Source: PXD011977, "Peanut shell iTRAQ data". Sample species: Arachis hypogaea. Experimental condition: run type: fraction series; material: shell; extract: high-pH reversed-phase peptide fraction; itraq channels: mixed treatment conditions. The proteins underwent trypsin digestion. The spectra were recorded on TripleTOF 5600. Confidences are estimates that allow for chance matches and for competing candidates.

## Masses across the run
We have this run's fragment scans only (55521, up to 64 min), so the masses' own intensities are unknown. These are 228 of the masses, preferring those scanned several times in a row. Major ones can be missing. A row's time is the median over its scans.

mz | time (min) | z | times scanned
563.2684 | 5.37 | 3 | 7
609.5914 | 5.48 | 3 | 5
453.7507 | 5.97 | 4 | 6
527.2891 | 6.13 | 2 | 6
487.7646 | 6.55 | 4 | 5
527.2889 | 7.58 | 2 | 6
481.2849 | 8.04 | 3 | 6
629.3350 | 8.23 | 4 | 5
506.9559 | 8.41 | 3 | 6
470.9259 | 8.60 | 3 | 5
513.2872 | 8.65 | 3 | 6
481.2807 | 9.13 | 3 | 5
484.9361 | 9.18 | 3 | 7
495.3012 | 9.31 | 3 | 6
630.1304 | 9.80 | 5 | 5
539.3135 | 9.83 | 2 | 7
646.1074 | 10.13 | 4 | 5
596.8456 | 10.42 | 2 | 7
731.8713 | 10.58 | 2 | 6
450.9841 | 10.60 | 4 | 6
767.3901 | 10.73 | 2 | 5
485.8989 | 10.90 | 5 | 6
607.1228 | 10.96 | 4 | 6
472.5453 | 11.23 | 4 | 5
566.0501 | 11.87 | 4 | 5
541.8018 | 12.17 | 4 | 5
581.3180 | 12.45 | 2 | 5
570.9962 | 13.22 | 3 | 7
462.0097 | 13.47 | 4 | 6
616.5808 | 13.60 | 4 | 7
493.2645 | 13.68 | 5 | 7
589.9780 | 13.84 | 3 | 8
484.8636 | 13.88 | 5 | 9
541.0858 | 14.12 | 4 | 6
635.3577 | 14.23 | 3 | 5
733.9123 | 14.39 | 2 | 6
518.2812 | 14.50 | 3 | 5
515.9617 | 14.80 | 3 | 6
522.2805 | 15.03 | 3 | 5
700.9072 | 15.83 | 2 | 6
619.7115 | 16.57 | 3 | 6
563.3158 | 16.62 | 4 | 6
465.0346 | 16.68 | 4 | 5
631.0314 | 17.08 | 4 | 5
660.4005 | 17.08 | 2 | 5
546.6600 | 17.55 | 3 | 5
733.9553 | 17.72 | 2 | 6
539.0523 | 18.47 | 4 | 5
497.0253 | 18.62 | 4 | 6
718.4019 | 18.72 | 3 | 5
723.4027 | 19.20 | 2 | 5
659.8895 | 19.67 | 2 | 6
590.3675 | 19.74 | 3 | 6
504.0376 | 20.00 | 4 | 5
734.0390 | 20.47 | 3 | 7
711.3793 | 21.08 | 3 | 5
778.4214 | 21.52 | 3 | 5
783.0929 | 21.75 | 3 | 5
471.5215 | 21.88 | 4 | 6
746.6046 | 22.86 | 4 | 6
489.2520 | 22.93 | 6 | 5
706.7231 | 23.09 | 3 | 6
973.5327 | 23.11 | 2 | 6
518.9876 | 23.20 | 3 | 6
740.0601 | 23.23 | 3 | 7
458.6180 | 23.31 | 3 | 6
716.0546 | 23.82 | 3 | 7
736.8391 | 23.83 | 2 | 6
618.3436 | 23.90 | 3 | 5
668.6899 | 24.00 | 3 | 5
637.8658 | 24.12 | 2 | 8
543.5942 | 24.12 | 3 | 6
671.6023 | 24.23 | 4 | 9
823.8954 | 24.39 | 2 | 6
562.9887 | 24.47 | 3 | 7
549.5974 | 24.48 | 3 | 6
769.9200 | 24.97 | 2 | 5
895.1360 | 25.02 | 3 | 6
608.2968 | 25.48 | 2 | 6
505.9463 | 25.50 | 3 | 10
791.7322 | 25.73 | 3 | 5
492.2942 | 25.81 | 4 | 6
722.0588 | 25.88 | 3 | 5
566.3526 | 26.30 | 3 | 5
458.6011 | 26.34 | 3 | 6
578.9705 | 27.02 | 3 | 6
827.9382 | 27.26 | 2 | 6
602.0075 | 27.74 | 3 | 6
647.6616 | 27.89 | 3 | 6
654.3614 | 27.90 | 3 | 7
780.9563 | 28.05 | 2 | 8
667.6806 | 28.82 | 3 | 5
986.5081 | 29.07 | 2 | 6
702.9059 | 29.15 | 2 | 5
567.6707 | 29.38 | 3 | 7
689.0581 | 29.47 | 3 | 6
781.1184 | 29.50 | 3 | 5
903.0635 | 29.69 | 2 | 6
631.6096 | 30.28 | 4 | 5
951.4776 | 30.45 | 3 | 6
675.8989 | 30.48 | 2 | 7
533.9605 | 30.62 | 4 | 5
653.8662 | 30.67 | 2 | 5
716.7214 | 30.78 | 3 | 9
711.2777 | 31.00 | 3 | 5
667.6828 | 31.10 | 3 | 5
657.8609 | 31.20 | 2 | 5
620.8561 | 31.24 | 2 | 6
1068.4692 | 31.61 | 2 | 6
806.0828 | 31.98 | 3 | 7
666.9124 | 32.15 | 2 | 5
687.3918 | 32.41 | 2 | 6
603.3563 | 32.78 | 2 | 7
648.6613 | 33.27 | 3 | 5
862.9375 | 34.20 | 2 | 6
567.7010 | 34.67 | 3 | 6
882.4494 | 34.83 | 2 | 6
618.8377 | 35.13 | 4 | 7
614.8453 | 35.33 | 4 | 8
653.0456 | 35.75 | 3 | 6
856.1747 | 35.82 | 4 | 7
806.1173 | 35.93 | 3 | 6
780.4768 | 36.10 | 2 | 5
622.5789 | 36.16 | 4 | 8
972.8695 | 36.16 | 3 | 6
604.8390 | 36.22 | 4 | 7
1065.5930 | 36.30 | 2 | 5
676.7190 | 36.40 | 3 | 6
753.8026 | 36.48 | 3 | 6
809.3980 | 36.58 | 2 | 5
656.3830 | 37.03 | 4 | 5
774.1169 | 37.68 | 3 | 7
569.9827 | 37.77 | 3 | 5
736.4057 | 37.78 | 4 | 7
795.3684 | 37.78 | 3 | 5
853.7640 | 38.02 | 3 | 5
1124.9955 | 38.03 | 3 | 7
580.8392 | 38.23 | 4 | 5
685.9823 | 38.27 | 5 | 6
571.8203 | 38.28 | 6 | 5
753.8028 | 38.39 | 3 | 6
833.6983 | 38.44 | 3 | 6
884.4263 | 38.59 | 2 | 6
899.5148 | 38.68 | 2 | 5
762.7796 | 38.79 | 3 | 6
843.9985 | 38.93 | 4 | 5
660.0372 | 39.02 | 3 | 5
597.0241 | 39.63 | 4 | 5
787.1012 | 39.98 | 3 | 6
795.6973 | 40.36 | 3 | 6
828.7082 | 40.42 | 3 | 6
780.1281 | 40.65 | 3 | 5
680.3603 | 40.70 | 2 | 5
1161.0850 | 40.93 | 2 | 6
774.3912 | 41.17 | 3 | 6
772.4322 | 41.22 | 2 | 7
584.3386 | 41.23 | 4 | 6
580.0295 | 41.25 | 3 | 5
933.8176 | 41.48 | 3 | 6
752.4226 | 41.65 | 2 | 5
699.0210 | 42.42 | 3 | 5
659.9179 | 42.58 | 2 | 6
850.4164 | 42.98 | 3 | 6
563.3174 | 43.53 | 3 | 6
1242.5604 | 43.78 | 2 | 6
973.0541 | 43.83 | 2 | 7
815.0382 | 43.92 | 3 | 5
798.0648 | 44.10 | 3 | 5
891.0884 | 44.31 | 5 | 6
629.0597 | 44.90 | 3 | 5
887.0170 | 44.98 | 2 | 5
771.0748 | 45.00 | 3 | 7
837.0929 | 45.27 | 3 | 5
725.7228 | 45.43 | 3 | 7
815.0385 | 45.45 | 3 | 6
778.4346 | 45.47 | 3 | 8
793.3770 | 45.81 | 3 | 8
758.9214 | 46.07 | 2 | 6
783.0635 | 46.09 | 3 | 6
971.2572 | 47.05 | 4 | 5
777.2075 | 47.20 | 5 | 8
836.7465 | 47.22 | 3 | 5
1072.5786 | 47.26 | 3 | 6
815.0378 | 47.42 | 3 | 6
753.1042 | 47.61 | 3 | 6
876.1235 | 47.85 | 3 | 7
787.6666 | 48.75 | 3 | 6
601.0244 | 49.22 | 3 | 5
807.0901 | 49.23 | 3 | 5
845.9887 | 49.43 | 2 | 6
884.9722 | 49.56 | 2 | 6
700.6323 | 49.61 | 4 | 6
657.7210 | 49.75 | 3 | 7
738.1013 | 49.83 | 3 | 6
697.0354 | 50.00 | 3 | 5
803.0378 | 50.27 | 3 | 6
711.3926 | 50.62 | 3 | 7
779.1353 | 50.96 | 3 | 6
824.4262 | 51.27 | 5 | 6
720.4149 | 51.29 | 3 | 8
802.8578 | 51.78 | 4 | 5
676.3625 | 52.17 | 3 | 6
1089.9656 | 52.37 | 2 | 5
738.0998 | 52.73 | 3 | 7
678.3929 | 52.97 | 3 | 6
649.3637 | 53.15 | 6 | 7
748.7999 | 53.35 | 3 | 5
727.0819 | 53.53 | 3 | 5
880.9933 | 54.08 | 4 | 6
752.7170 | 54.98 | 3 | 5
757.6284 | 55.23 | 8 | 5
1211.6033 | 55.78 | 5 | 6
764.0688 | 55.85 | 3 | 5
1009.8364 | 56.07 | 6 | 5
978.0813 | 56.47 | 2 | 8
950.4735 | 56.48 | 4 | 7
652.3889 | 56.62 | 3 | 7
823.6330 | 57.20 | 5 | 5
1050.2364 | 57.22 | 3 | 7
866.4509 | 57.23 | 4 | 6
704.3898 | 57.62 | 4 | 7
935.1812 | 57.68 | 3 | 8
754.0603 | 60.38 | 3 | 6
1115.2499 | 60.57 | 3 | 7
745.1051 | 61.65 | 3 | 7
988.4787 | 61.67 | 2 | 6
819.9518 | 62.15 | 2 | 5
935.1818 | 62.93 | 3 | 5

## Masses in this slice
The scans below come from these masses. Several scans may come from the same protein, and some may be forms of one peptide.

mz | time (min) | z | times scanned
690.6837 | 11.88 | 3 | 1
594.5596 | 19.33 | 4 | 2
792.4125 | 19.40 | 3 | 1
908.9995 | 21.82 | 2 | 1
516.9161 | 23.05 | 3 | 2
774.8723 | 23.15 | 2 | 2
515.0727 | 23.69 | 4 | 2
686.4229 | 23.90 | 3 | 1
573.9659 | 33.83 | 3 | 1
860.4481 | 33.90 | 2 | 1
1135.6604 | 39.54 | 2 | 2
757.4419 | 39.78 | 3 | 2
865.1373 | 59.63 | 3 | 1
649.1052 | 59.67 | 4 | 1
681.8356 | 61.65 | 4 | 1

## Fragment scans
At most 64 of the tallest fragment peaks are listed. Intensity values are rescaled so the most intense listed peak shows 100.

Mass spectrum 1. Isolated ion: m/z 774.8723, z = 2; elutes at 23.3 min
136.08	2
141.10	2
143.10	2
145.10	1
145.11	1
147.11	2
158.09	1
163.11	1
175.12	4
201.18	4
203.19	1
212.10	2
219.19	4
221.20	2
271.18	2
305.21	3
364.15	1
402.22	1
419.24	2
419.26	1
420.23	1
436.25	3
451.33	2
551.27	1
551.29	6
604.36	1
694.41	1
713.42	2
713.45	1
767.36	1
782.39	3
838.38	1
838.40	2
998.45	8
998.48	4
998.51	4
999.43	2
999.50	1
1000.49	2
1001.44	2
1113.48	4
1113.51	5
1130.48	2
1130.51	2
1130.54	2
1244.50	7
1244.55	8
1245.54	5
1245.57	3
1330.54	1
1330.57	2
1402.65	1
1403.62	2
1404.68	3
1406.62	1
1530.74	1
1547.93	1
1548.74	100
Possible identities:
#1 (+304.21)-MDSEAYEMLR [0.99]
Source protein: Protein SIEVE ELEMENT OCCLUSION B (Ahy_B06g084955, A0A444YT49)
Fragment assignments:
136.08 Imm-Y
158.09 y1-NH3
175.12 y1
271.18 y2-NH3
305.21 cleaved tag
402.22 y3-NH3
419.24 y3
436.25 b1
551.29 b2
767.36 b4
782.39 y6
838.40 b5
998.45 y8
1001.44 b6
1113.48 y9
1130.51 b7
1548.74 prec

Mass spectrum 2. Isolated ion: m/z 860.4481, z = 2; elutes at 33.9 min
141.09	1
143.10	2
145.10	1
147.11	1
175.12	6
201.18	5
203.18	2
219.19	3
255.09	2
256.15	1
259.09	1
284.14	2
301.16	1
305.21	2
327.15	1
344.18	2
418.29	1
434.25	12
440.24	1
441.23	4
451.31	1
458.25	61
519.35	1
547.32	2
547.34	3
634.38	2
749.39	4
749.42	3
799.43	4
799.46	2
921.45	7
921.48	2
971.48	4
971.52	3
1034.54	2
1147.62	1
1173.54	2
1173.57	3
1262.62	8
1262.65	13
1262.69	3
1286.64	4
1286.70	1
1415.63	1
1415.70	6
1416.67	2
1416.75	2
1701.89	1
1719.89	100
Possible identities:
#1 (+304.21)-ELSDGDIIDPWR [0.99]
Source protein: GB1/RHD3-type G domain-containing protein (Ahy_A09g046250, A0A445BP95)
Fragment assignments:
175.12 y1
284.14 PW internal
305.21 cleaved tag
344.18 y2-NH3
434.25 b1
440.24 y3-H2O
441.23 y3-NH3
458.25 y3
519.35 a2
547.34 b2
634.38 b3
749.39 b4
799.43 y6
921.45 b6
971.48 y8
1034.54 b7
1147.62 b8
1173.54 y10
1262.65 b9
1286.64 y11
1719.89 prec

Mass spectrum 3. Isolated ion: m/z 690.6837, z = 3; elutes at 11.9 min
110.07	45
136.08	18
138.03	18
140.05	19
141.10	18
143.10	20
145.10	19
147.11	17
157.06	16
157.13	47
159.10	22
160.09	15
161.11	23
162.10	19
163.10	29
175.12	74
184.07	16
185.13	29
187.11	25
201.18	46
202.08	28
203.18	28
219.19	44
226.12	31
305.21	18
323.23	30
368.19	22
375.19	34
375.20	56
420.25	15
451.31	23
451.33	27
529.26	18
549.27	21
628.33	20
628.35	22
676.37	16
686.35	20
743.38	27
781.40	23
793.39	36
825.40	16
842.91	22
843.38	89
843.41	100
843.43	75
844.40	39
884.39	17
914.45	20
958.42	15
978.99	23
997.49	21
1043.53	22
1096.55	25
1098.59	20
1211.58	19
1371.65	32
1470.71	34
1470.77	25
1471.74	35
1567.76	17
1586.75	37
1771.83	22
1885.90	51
Possible identities:
#1 LANSVDVGSLRDPQQDAER [0.99]
Source protein: quinol--cytochrome-c reductase (Ahy_B06g084479, A0A444YS04)
Fragment assignments:
157.13 a2
175.12 y1
185.13 b2
368.19 b4-H2O
375.20 y3
793.39 y14++
825.40 b9-H2O
842.91 y15++
843.41 y7
843.43 b9
958.42 y8
978.99 y18++
1371.65 y12
1470.71 y13
1567.76 y14-H2O
1771.83 y16
1885.90 y17

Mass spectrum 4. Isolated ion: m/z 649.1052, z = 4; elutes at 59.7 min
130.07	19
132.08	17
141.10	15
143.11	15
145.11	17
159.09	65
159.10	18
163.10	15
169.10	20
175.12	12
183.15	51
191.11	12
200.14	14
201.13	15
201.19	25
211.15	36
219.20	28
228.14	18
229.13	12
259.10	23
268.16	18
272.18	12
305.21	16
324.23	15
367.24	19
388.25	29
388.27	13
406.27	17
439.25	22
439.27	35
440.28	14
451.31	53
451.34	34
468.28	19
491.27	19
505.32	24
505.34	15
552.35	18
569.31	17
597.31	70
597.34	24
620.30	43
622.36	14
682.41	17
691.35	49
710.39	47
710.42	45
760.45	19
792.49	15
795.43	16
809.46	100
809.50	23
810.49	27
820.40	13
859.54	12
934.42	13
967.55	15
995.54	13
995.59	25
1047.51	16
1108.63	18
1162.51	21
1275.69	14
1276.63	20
Possible identities:
#1 (+304.21)-YELVWIPILDLNEAESTQR [0.99]
Source protein: a variant or close relative of Protein SIEVE ELEMENT OCCLUSION B (Ahy_B06g084955, A0A444YT49)
Fragment assignments:
159.09 Imm-W
175.12 y1
305.21 cleaved tag
440.28 a1
468.28 b1
569.31 a2
597.31 b2
620.30 y5
682.41 a3
691.35 y6
710.39 b3
809.46 b4
934.42 y8
967.55 a5
995.54 b5
1047.51 y9
1108.63 b6
1162.51 y10

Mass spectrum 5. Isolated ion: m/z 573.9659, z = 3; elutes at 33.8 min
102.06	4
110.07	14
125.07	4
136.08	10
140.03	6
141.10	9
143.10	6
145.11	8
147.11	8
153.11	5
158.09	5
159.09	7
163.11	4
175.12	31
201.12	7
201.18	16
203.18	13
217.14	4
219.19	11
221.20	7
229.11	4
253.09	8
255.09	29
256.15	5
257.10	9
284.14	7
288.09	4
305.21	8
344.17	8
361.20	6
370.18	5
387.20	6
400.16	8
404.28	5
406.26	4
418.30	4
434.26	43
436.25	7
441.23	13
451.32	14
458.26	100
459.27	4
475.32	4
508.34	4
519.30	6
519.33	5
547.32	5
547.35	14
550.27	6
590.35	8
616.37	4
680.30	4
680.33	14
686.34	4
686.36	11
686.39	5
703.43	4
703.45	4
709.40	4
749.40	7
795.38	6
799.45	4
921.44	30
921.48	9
The same neutral mass as scan 2, in a different charge state and at about the same time. Recurring here: scan 2's b1, b4, b6, y1, y3 and y6.
Possible identities:
#1 (+304.21)-ELSDGDIIDPWR [0.99]
Source protein: GB1/RHD3-type G domain-containing protein (Ahy_A09g046250, A0A445BP95)
Fragment assignments:
102.06 Imm-E
158.09 y1-NH3
159.09 Imm-W
175.12 y1
201.12 LS internal
284.14 PW internal
305.21 cleaved tag
344.17 y2-NH3
361.20 y2
406.26 a1
434.26 b1
441.23 y3-NH3
458.26 y3
686.36 y5
749.40 b4
799.45 y6
921.44 b6

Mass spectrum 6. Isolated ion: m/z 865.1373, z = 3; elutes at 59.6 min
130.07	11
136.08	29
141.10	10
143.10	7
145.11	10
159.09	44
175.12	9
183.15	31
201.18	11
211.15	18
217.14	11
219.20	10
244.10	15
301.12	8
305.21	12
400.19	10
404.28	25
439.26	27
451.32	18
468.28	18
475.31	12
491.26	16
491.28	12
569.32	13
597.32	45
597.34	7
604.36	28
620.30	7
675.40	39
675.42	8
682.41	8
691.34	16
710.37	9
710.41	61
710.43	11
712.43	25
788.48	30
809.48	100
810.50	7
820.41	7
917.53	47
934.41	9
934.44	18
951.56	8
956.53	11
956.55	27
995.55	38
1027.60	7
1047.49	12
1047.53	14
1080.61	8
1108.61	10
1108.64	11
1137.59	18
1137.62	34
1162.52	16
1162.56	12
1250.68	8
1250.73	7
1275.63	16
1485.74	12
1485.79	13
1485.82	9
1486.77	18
Same neutral mass as scan 4, in a different charge state and at about the same time. Recurring here: scan 4's b5, b6, y1, y5, y6, y8, y9 and y10.
Possible identities:
#1 (+304.21)-YELVWIPILDLNEAESTQR [0.99]
Source protein: a variant or close relative of Protein SIEVE ELEMENT OCCLUSION B (Ahy_B06g084955, A0A444YT49)
Fragment assignments:
136.08 Imm-Y
159.09 Imm-W
175.12 y1
211.15 IP internal
244.10 NE internal
305.21 cleaved tag
468.28 b1
491.26 y4
569.32 a2
597.32 b2
620.30 y5
682.41 a3
691.34 y6
710.41 b3
809.48 b4
934.41 y8
995.55 b5
1047.49 y9
1108.64 b6
1162.52 y10
1275.63 y11
1485.74 y13

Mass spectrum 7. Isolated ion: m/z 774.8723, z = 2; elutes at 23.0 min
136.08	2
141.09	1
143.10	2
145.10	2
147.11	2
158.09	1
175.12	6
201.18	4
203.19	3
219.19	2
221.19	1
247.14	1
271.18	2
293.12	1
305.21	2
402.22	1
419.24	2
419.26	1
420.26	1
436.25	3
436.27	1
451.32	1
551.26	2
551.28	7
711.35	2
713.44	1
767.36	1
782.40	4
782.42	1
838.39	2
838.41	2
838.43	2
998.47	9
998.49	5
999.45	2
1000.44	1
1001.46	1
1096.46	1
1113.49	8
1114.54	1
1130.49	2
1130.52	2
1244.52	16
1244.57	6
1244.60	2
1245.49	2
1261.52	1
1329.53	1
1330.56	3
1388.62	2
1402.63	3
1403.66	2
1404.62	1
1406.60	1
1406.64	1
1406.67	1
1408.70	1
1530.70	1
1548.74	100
The same precursor as scan 1 and at about the same time. The peaks in common include that scan's b5, b6, b7, y1, y3, y6, y8 and y9.
Possible identities:
#1 (+304.21)-MDSEAYEMLR [0.99]
Source protein: Protein SIEVE ELEMENT OCCLUSION B (Ahy_B06g084955, A0A444YT49)
Fragment assignments:
136.08 Imm-Y
158.09 y1-NH3
175.12 y1
271.18 y2-NH3
305.21 cleaved tag
402.22 y3-NH3
419.24 y3
436.25 b1
551.28 b2
711.35 y5
767.36 b4
782.40 y6
838.39 b5
998.47 y8
1001.46 b6
1096.46 y9-NH3
1113.49 y9
1130.49 b7
1261.52 b8
1548.74 prec

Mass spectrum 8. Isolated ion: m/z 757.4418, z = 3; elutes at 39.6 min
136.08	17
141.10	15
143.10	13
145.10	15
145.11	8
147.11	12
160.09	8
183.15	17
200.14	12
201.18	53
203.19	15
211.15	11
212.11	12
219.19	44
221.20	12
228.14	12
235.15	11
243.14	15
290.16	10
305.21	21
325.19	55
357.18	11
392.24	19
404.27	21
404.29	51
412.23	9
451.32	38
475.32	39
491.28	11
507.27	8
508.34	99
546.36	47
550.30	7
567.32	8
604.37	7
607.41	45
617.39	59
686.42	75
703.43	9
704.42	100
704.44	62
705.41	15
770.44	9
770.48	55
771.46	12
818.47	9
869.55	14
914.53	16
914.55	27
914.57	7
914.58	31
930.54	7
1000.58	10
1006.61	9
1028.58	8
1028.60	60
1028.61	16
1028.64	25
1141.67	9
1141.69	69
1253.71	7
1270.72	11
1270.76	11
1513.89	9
Possible identities:
#1 (+304.21)-VAAASPINLEMVYVGK(+304.21) [0.99]
Source protein: a variant or close relative of Protein SIEVE ELEMENT OCCLUSION B (Ahy_B06g084955, A0A444YT49)
Fragment assignments:
136.08 Imm-Y
183.15 PI-CO internal
211.15 PI internal
243.14 LE internal
305.21 cleaved tag
357.18 NLE internal
404.29 b1
451.32 y1
475.32 b2
508.34 y2
546.36 b3
567.32 PINLE internal
607.41 y3
617.39 b4
686.42 b5-H2O
704.42 b5
770.48 y4
818.47 y12-H2O++
869.55 y5
914.55 b7
1000.58 y6
1028.60 b8
1141.69 b9
1253.71 b10-NH3
1270.72 b10

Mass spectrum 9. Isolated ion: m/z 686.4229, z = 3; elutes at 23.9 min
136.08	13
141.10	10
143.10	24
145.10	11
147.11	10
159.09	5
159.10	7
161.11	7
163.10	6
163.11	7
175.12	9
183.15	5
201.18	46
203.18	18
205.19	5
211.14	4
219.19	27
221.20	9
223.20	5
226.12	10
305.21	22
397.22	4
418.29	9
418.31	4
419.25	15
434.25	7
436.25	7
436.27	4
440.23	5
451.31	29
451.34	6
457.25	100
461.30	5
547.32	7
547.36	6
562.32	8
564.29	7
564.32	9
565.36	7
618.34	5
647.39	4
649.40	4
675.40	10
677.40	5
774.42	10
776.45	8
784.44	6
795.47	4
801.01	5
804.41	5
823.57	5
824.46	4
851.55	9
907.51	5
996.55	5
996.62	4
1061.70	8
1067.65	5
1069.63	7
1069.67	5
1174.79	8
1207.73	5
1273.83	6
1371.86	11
Possible identities:
#1 (+304.21)-NK(+304.21)PILVVLDPQGR [0.90]
Source protein: Protein SIEVE ELEMENT OCCLUSION B (Ahy_B06g084955, A0A444YT49)
Fragment assignments:
175.12 y1
305.21 cleaved tag
419.25 b1
440.23 y4-NH3
457.25 y4
784.44 y7
801.01 b9++
823.57 a2
851.55 b2
1061.70 b4
1174.79 b5
1273.83 b6

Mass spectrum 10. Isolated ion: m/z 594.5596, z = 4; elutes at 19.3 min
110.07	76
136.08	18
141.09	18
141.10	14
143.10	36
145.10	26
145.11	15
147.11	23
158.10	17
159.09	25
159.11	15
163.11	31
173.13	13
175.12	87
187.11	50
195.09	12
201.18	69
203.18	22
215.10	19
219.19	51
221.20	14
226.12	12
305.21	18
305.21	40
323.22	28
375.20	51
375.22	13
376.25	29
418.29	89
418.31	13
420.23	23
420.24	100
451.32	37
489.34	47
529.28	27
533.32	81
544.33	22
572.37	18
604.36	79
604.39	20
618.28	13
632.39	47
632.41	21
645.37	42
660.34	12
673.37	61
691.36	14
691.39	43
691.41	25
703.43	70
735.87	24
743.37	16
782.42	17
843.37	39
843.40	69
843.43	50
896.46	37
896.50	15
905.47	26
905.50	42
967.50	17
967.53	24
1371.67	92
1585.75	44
Compared with scan 3, the neutral mass is about 305.18 Da heavier. The peaks in common include scan 3's y1, y3, y7 and y12.
Possible identities:
#1 (+304.21)-LAN(+0.98)SVDVGSLRDPQQDAER [0.99]
Source protein: quinol--cytochrome-c reductase (Ahy_B06g084479, A0A444YS04)
Fragment assignments:
158.10 y1-NH3
175.12 y1
305.21 cleaved tag
375.20 y3
418.29 b1
489.34 b2
604.36 b3
618.28 y5
673.37 b4-H2O
691.39 b4
735.87 y13++
843.40 y7
905.50 b6
1371.67 y12
1585.75 y14

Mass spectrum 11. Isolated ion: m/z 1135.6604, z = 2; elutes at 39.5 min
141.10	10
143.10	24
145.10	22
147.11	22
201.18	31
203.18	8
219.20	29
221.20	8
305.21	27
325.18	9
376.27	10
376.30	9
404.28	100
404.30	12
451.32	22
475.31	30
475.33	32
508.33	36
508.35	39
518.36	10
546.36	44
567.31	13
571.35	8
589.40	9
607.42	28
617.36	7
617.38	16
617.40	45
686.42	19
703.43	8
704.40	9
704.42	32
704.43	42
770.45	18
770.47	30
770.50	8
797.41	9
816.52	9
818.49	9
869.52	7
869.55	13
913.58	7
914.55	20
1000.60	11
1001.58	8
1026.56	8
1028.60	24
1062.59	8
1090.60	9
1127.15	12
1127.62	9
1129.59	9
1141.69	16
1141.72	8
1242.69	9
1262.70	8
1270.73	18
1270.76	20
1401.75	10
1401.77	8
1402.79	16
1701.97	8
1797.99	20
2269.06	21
Same neutral mass as scan 8, in a different charge state and at about the same time. The peaks in common include that scan's b8, b9, b10, y1, y2, y3, y4 and y5.
Possible identities:
#1 (+304.21)-VAAASPINLEMVYVGK(+304.21) [0.99]
Source protein: a variant or close relative of Protein SIEVE ELEMENT OCCLUSION B (Ahy_B06g084955, A0A444YT49)
Fragment assignments:
305.21 cleaved tag
404.28 b1
451.32 y1
508.33 y2
518.36 a3
546.36 b3
567.31 PINLE internal
607.42 y3
617.40 b4
686.42 b5-H2O
704.42 b5
770.47 y4
869.55 y5
914.55 b7
1000.60 a8
1028.60 b8
1127.15 prec-NH3++
1141.69 b9
1242.69 y8
1270.73 b10
1401.77 b11

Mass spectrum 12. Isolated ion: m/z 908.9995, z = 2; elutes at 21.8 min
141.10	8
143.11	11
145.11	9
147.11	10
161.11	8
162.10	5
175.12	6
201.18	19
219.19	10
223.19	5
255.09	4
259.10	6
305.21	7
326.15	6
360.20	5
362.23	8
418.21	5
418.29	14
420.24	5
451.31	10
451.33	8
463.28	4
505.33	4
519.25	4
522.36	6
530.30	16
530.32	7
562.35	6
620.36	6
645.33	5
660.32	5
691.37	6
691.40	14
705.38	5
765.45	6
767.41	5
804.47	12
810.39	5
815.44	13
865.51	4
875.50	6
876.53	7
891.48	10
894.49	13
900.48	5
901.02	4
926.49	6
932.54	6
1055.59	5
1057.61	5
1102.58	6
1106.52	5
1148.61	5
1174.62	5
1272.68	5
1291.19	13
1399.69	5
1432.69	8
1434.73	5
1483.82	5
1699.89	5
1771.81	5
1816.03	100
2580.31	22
Possible identities:
#1 (+304.21)-LSDFGVQ(+0.98)GADAK(+304.21) [0.85]
Source protein: monodehydroascorbate reductase (NADH) (Ahy_A02g005596, A0A445E7N6)
Fragment assignments:
305.21 cleaved tag
418.29 b1
505.33 b2
522.36 y2
620.36 b3
691.40 y4-NH3
765.45 y5
767.41 b4
894.49 y6
900.48 prec-NH3++
1399.69 y11

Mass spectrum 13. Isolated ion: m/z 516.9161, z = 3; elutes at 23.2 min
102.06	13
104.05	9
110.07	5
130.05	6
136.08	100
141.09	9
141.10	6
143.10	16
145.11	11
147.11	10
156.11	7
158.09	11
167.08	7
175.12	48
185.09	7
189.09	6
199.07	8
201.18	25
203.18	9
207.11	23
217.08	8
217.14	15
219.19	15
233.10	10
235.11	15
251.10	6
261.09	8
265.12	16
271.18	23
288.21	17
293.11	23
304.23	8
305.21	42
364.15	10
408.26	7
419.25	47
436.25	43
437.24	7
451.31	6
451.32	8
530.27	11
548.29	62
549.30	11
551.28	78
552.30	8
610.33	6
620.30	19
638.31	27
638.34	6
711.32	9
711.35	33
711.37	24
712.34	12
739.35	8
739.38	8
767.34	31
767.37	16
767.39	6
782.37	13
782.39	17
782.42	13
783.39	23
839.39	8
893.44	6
Same neutral mass as scan 1, at another charge and at about the same time. Recurring here: that scan's b1, b2, b4, y1, y3 and y6.
Possible identities:
#1 (+304.21)-MDSEAYEMLR [0.99]
Source protein: Protein SIEVE ELEMENT OCCLUSION B (Ahy_B06g084955, A0A444YT49)
Fragment assignments:
102.06 Imm-E
104.05 Imm-M
136.08 Imm-Y
158.09 y1-NH3
175.12 y1
189.09 SE-CO internal
199.07 SE-H2O internal
207.11 AY-CO internal
217.08 SE internal
233.10 EM-CO internal
235.11 AY internal
261.09 EM internal
265.12 YE-CO internal
271.18 y2-NH3
288.21 y2
293.11 YE internal
408.26 a1
419.25 y3
436.25 b1
530.27 y4-H2O
548.29 y4
551.28 b2
610.33 a3
620.30 b3-H2O
638.31 b3
711.35 y5
767.34 b4
782.39 y6

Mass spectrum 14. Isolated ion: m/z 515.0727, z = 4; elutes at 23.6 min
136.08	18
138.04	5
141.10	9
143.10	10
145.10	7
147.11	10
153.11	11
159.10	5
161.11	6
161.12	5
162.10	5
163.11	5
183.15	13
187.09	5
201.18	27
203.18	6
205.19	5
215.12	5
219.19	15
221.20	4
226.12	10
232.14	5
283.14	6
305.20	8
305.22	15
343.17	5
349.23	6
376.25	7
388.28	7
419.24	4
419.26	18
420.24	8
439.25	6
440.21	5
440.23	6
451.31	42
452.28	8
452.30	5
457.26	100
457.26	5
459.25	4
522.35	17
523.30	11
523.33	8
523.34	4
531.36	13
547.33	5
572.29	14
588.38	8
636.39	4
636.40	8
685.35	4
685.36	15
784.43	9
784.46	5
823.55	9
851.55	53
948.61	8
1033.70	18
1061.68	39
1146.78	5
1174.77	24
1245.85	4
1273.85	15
The same neutral mass as scan 9, in a different charge state and at about the same time. Recurring here: scan 9's b1, b2, b4, b5, b6, y4 and y7.
Possible identities:
#1 (+304.21)-NK(+304.21)PILVVLDPQGR [0.99]
Source protein: Protein SIEVE ELEMENT OCCLUSION B (Ahy_B06g084955, A0A444YT49)
Fragment assignments:
232.14 y2
283.14 PQG internal
343.17 y3-NH3
419.26 b1
439.25 y4-H2O
440.23 y4-NH3
457.26 y4
522.35 b4-H2O++
572.29 y5
685.36 y6
784.43 y7
823.55 a2
851.55 b2
948.61 b3
1033.70 a4
1061.68 b4
1146.78 a5
1174.77 b5
1245.85 a6
1273.85 b6

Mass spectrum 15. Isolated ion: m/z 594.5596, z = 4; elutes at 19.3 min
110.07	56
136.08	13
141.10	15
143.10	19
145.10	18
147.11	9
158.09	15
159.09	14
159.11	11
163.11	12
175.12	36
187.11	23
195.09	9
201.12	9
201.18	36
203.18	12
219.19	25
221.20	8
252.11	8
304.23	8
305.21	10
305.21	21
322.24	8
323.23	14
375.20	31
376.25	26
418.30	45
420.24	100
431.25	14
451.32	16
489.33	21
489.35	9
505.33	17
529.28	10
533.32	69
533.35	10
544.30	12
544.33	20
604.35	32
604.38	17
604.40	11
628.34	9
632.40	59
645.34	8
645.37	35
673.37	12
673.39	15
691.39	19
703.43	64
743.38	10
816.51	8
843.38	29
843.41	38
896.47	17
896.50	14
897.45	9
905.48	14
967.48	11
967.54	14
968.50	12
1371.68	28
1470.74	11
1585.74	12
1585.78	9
The same precursor as scan 10 and at about the same time. Shared peaks include that scan's b3, b4, b6, y1, y3, y7, y12 and y14.
Possible identities:
#1 (+304.21)-LAN(+0.98)SVDVGSLRDPQQDAER [0.98]
Source protein: quinol--cytochrome-c reductase (Ahy_B06g084479, A0A444YS04)
Fragment assignments:
158.09 y1-NH3
175.12 y1
305.21 cleaved tag
375.20 y3
418.30 b1
489.33 b2
604.35 b3
673.39 b4-H2O
691.39 b4
843.38 y7
905.48 b6
1371.68 y12
1470.74 y13
1585.74 y14

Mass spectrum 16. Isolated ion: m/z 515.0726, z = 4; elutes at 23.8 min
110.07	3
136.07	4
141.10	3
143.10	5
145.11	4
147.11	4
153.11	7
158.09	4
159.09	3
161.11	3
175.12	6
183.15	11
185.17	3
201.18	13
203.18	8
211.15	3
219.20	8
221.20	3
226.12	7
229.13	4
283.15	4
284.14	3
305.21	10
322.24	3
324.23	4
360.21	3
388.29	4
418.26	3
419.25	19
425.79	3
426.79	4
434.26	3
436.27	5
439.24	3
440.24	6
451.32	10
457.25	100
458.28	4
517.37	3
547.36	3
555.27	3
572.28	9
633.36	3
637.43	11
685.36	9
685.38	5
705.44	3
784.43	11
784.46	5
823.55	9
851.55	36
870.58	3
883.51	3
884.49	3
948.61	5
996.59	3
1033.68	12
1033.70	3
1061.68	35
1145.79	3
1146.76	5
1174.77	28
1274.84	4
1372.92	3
The same precursor as scan 14 and at about the same time. Recurring here: scan 14's b2, b3, b4, b5, y4, y5, y6 and y7.
Possible identities:
#1 (+304.21)-NK(+304.21)PILVVLDPQGR [0.99]
Source protein: Protein SIEVE ELEMENT OCCLUSION B (Ahy_B06g084955, A0A444YT49)
Fragment assignments:
158.09 y1-NH3
175.12 y1
226.12 PQ internal
229.13 y4++
419.25 b1
457.25 y4
572.28 y5
637.43 b6++
685.36 y6
784.43 y7
823.55 a2
851.55 b2
883.51 y8
948.61 b3
996.59 y9
1033.70 a4
1061.68 b4
1174.77 b5
1372.92 b7

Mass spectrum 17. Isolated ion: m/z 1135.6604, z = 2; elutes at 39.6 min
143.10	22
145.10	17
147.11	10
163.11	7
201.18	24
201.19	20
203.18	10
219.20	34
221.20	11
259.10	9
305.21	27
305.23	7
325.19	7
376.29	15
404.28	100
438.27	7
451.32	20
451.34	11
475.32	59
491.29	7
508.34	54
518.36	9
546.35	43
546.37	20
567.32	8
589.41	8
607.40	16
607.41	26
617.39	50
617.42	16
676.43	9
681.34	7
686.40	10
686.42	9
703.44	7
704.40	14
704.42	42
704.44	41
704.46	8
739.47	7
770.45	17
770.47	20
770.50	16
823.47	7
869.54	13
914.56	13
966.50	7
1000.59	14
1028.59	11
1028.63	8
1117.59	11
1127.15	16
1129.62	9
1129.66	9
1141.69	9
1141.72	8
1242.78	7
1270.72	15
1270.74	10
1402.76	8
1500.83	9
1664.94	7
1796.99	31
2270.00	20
The same precursor as scan 11 and at about the same time. Shared peaks include that scan's b8, b9, b10, y1, y2, y3, y4 and y5.
Possible identities:
#1 (+304.21)-VAAASPINLEMVYVGK(+304.21) [0.99]
Source protein: a variant or close relative of Protein SIEVE ELEMENT OCCLUSION B (Ahy_B06g084955, A0A444YT49)
Fragment assignments:
325.19 PIN internal
376.29 a1
404.28 b1
438.27 PINL internal
451.32 y1
475.32 b2
508.34 y2
518.36 a3
546.35 b3
607.41 y3
617.39 b4
676.43 a5
686.42 b5-H2O
704.42 b5
770.47 y4
869.54 y5
914.56 b7
1000.59 y6
1028.59 b8
1127.15 prec-NH3++
1129.62 y7
1141.69 b9
1270.74 b10
1500.83 b12

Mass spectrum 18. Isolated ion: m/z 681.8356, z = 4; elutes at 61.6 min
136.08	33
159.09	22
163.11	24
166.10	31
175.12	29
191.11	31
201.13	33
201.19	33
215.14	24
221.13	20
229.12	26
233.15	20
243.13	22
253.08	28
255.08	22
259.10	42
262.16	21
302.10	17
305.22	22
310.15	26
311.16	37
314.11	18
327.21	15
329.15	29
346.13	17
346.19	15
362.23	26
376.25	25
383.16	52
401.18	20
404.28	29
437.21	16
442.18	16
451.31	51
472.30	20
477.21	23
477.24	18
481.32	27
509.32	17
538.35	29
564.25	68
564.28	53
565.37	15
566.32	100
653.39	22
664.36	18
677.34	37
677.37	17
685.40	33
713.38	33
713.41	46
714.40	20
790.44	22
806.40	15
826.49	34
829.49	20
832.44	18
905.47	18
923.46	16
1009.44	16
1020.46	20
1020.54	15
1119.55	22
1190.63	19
Possible identities:
#1 (+304.21)-GFGFITFDSEEAVDDLLSMGNR [0.99]
Source protein: RRM domain-containing protein (Ahy_B05g074493, A0A444YZ31)
Fragment assignments:
175.12 y1
329.15 y3-NH3
346.19 y3
362.23 b1
481.32 a2
564.25 y5
566.32 b3
677.34 y6
790.44 y7
826.49 b5
905.47 y8
1020.46 y9
1119.55 y10

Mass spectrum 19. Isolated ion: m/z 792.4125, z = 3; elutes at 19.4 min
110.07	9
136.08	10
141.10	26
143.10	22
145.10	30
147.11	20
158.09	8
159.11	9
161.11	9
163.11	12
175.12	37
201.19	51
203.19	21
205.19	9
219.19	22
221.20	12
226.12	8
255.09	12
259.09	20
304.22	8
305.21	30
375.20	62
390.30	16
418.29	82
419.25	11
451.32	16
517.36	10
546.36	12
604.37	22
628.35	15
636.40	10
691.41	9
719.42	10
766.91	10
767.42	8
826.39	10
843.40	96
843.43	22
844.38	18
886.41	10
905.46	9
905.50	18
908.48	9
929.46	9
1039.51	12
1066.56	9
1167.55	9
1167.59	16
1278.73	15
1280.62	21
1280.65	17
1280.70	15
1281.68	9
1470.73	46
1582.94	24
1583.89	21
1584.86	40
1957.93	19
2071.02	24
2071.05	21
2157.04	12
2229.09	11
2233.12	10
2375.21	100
Possible identities: not identified

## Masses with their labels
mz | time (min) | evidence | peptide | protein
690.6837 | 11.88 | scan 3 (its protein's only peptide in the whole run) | LANSVDVGSLRDPQQDAER | quinol--cytochrome-c reductase (A0A444YS04) (rests on one peptide)
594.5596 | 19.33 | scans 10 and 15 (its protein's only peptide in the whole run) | (+304.21)-LAN(+0.98)SVDVGSLRDPQQDAER | quinol--cytochrome-c reductase (A0A444YS04) (rests on one peptide)
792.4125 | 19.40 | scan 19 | unknown | -
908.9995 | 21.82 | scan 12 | (+304.21)-LSDFGVQ(+0.98)GADAK(+304.21) | monodehydroascorbate reductase (NADH) (A0A445E7N6)
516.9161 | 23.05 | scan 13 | (+304.21)-MDSEAYEMLR | Protein SIEVE ELEMENT OCCLUSION B (A0A444YT49)
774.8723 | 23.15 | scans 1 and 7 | (+304.21)-MDSEAYEMLR | Protein SIEVE ELEMENT OCCLUSION B (A0A444YT49)
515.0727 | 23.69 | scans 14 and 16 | (+304.21)-NK(+304.21)PILVVLDPQGR | Protein SIEVE ELEMENT OCCLUSION B (A0A444YT49)
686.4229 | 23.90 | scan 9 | (+304.21)-NK(+304.21)PILVVLDPQGR | Protein SIEVE ELEMENT OCCLUSION B (A0A444YT49)
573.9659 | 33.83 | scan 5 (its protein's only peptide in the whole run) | (+304.21)-ELSDGDIIDPWR | GB1/RHD3-type G domain-containing protein (A0A445BP95) (rests on one peptide)
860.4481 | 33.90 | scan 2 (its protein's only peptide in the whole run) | (+304.21)-ELSDGDIIDPWR | GB1/RHD3-type G domain-containing protein (A0A445BP95) (rests on one peptide)
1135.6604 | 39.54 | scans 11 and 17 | (+304.21)-VAAASPINLEMVYVGK(+304.21) | a variant or close relative of Protein SIEVE ELEMENT OCCLUSION B (A0A444YT49)
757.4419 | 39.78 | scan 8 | (+304.21)-VAAASPINLEMVYVGK(+304.21) | a variant or close relative of Protein SIEVE ELEMENT OCCLUSION B (A0A444YT49)
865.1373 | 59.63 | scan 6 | (+304.21)-YELVWIPILDLNEAESTQR | a variant or close relative of Protein SIEVE ELEMENT OCCLUSION B (A0A444YT49)
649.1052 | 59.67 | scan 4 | (+304.21)-YELVWIPILDLNEAESTQR | a variant or close relative of Protein SIEVE ELEMENT OCCLUSION B (A0A444YT49)
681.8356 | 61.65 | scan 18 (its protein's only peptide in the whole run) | (+304.21)-GFGFITFDSEEAVDDLLSMGNR | RRM domain-containing protein (A0A444YZ31) (rests on one peptide)

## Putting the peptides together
- Scans 1, 4, 6, 7, 8, 9, 11, 13, 14, 16 and 17: 4 peptides of Protein SIEVE ELEMENT OCCLUSION B (Ahy_B06g084955, A0A444YT49) or of its close relatives.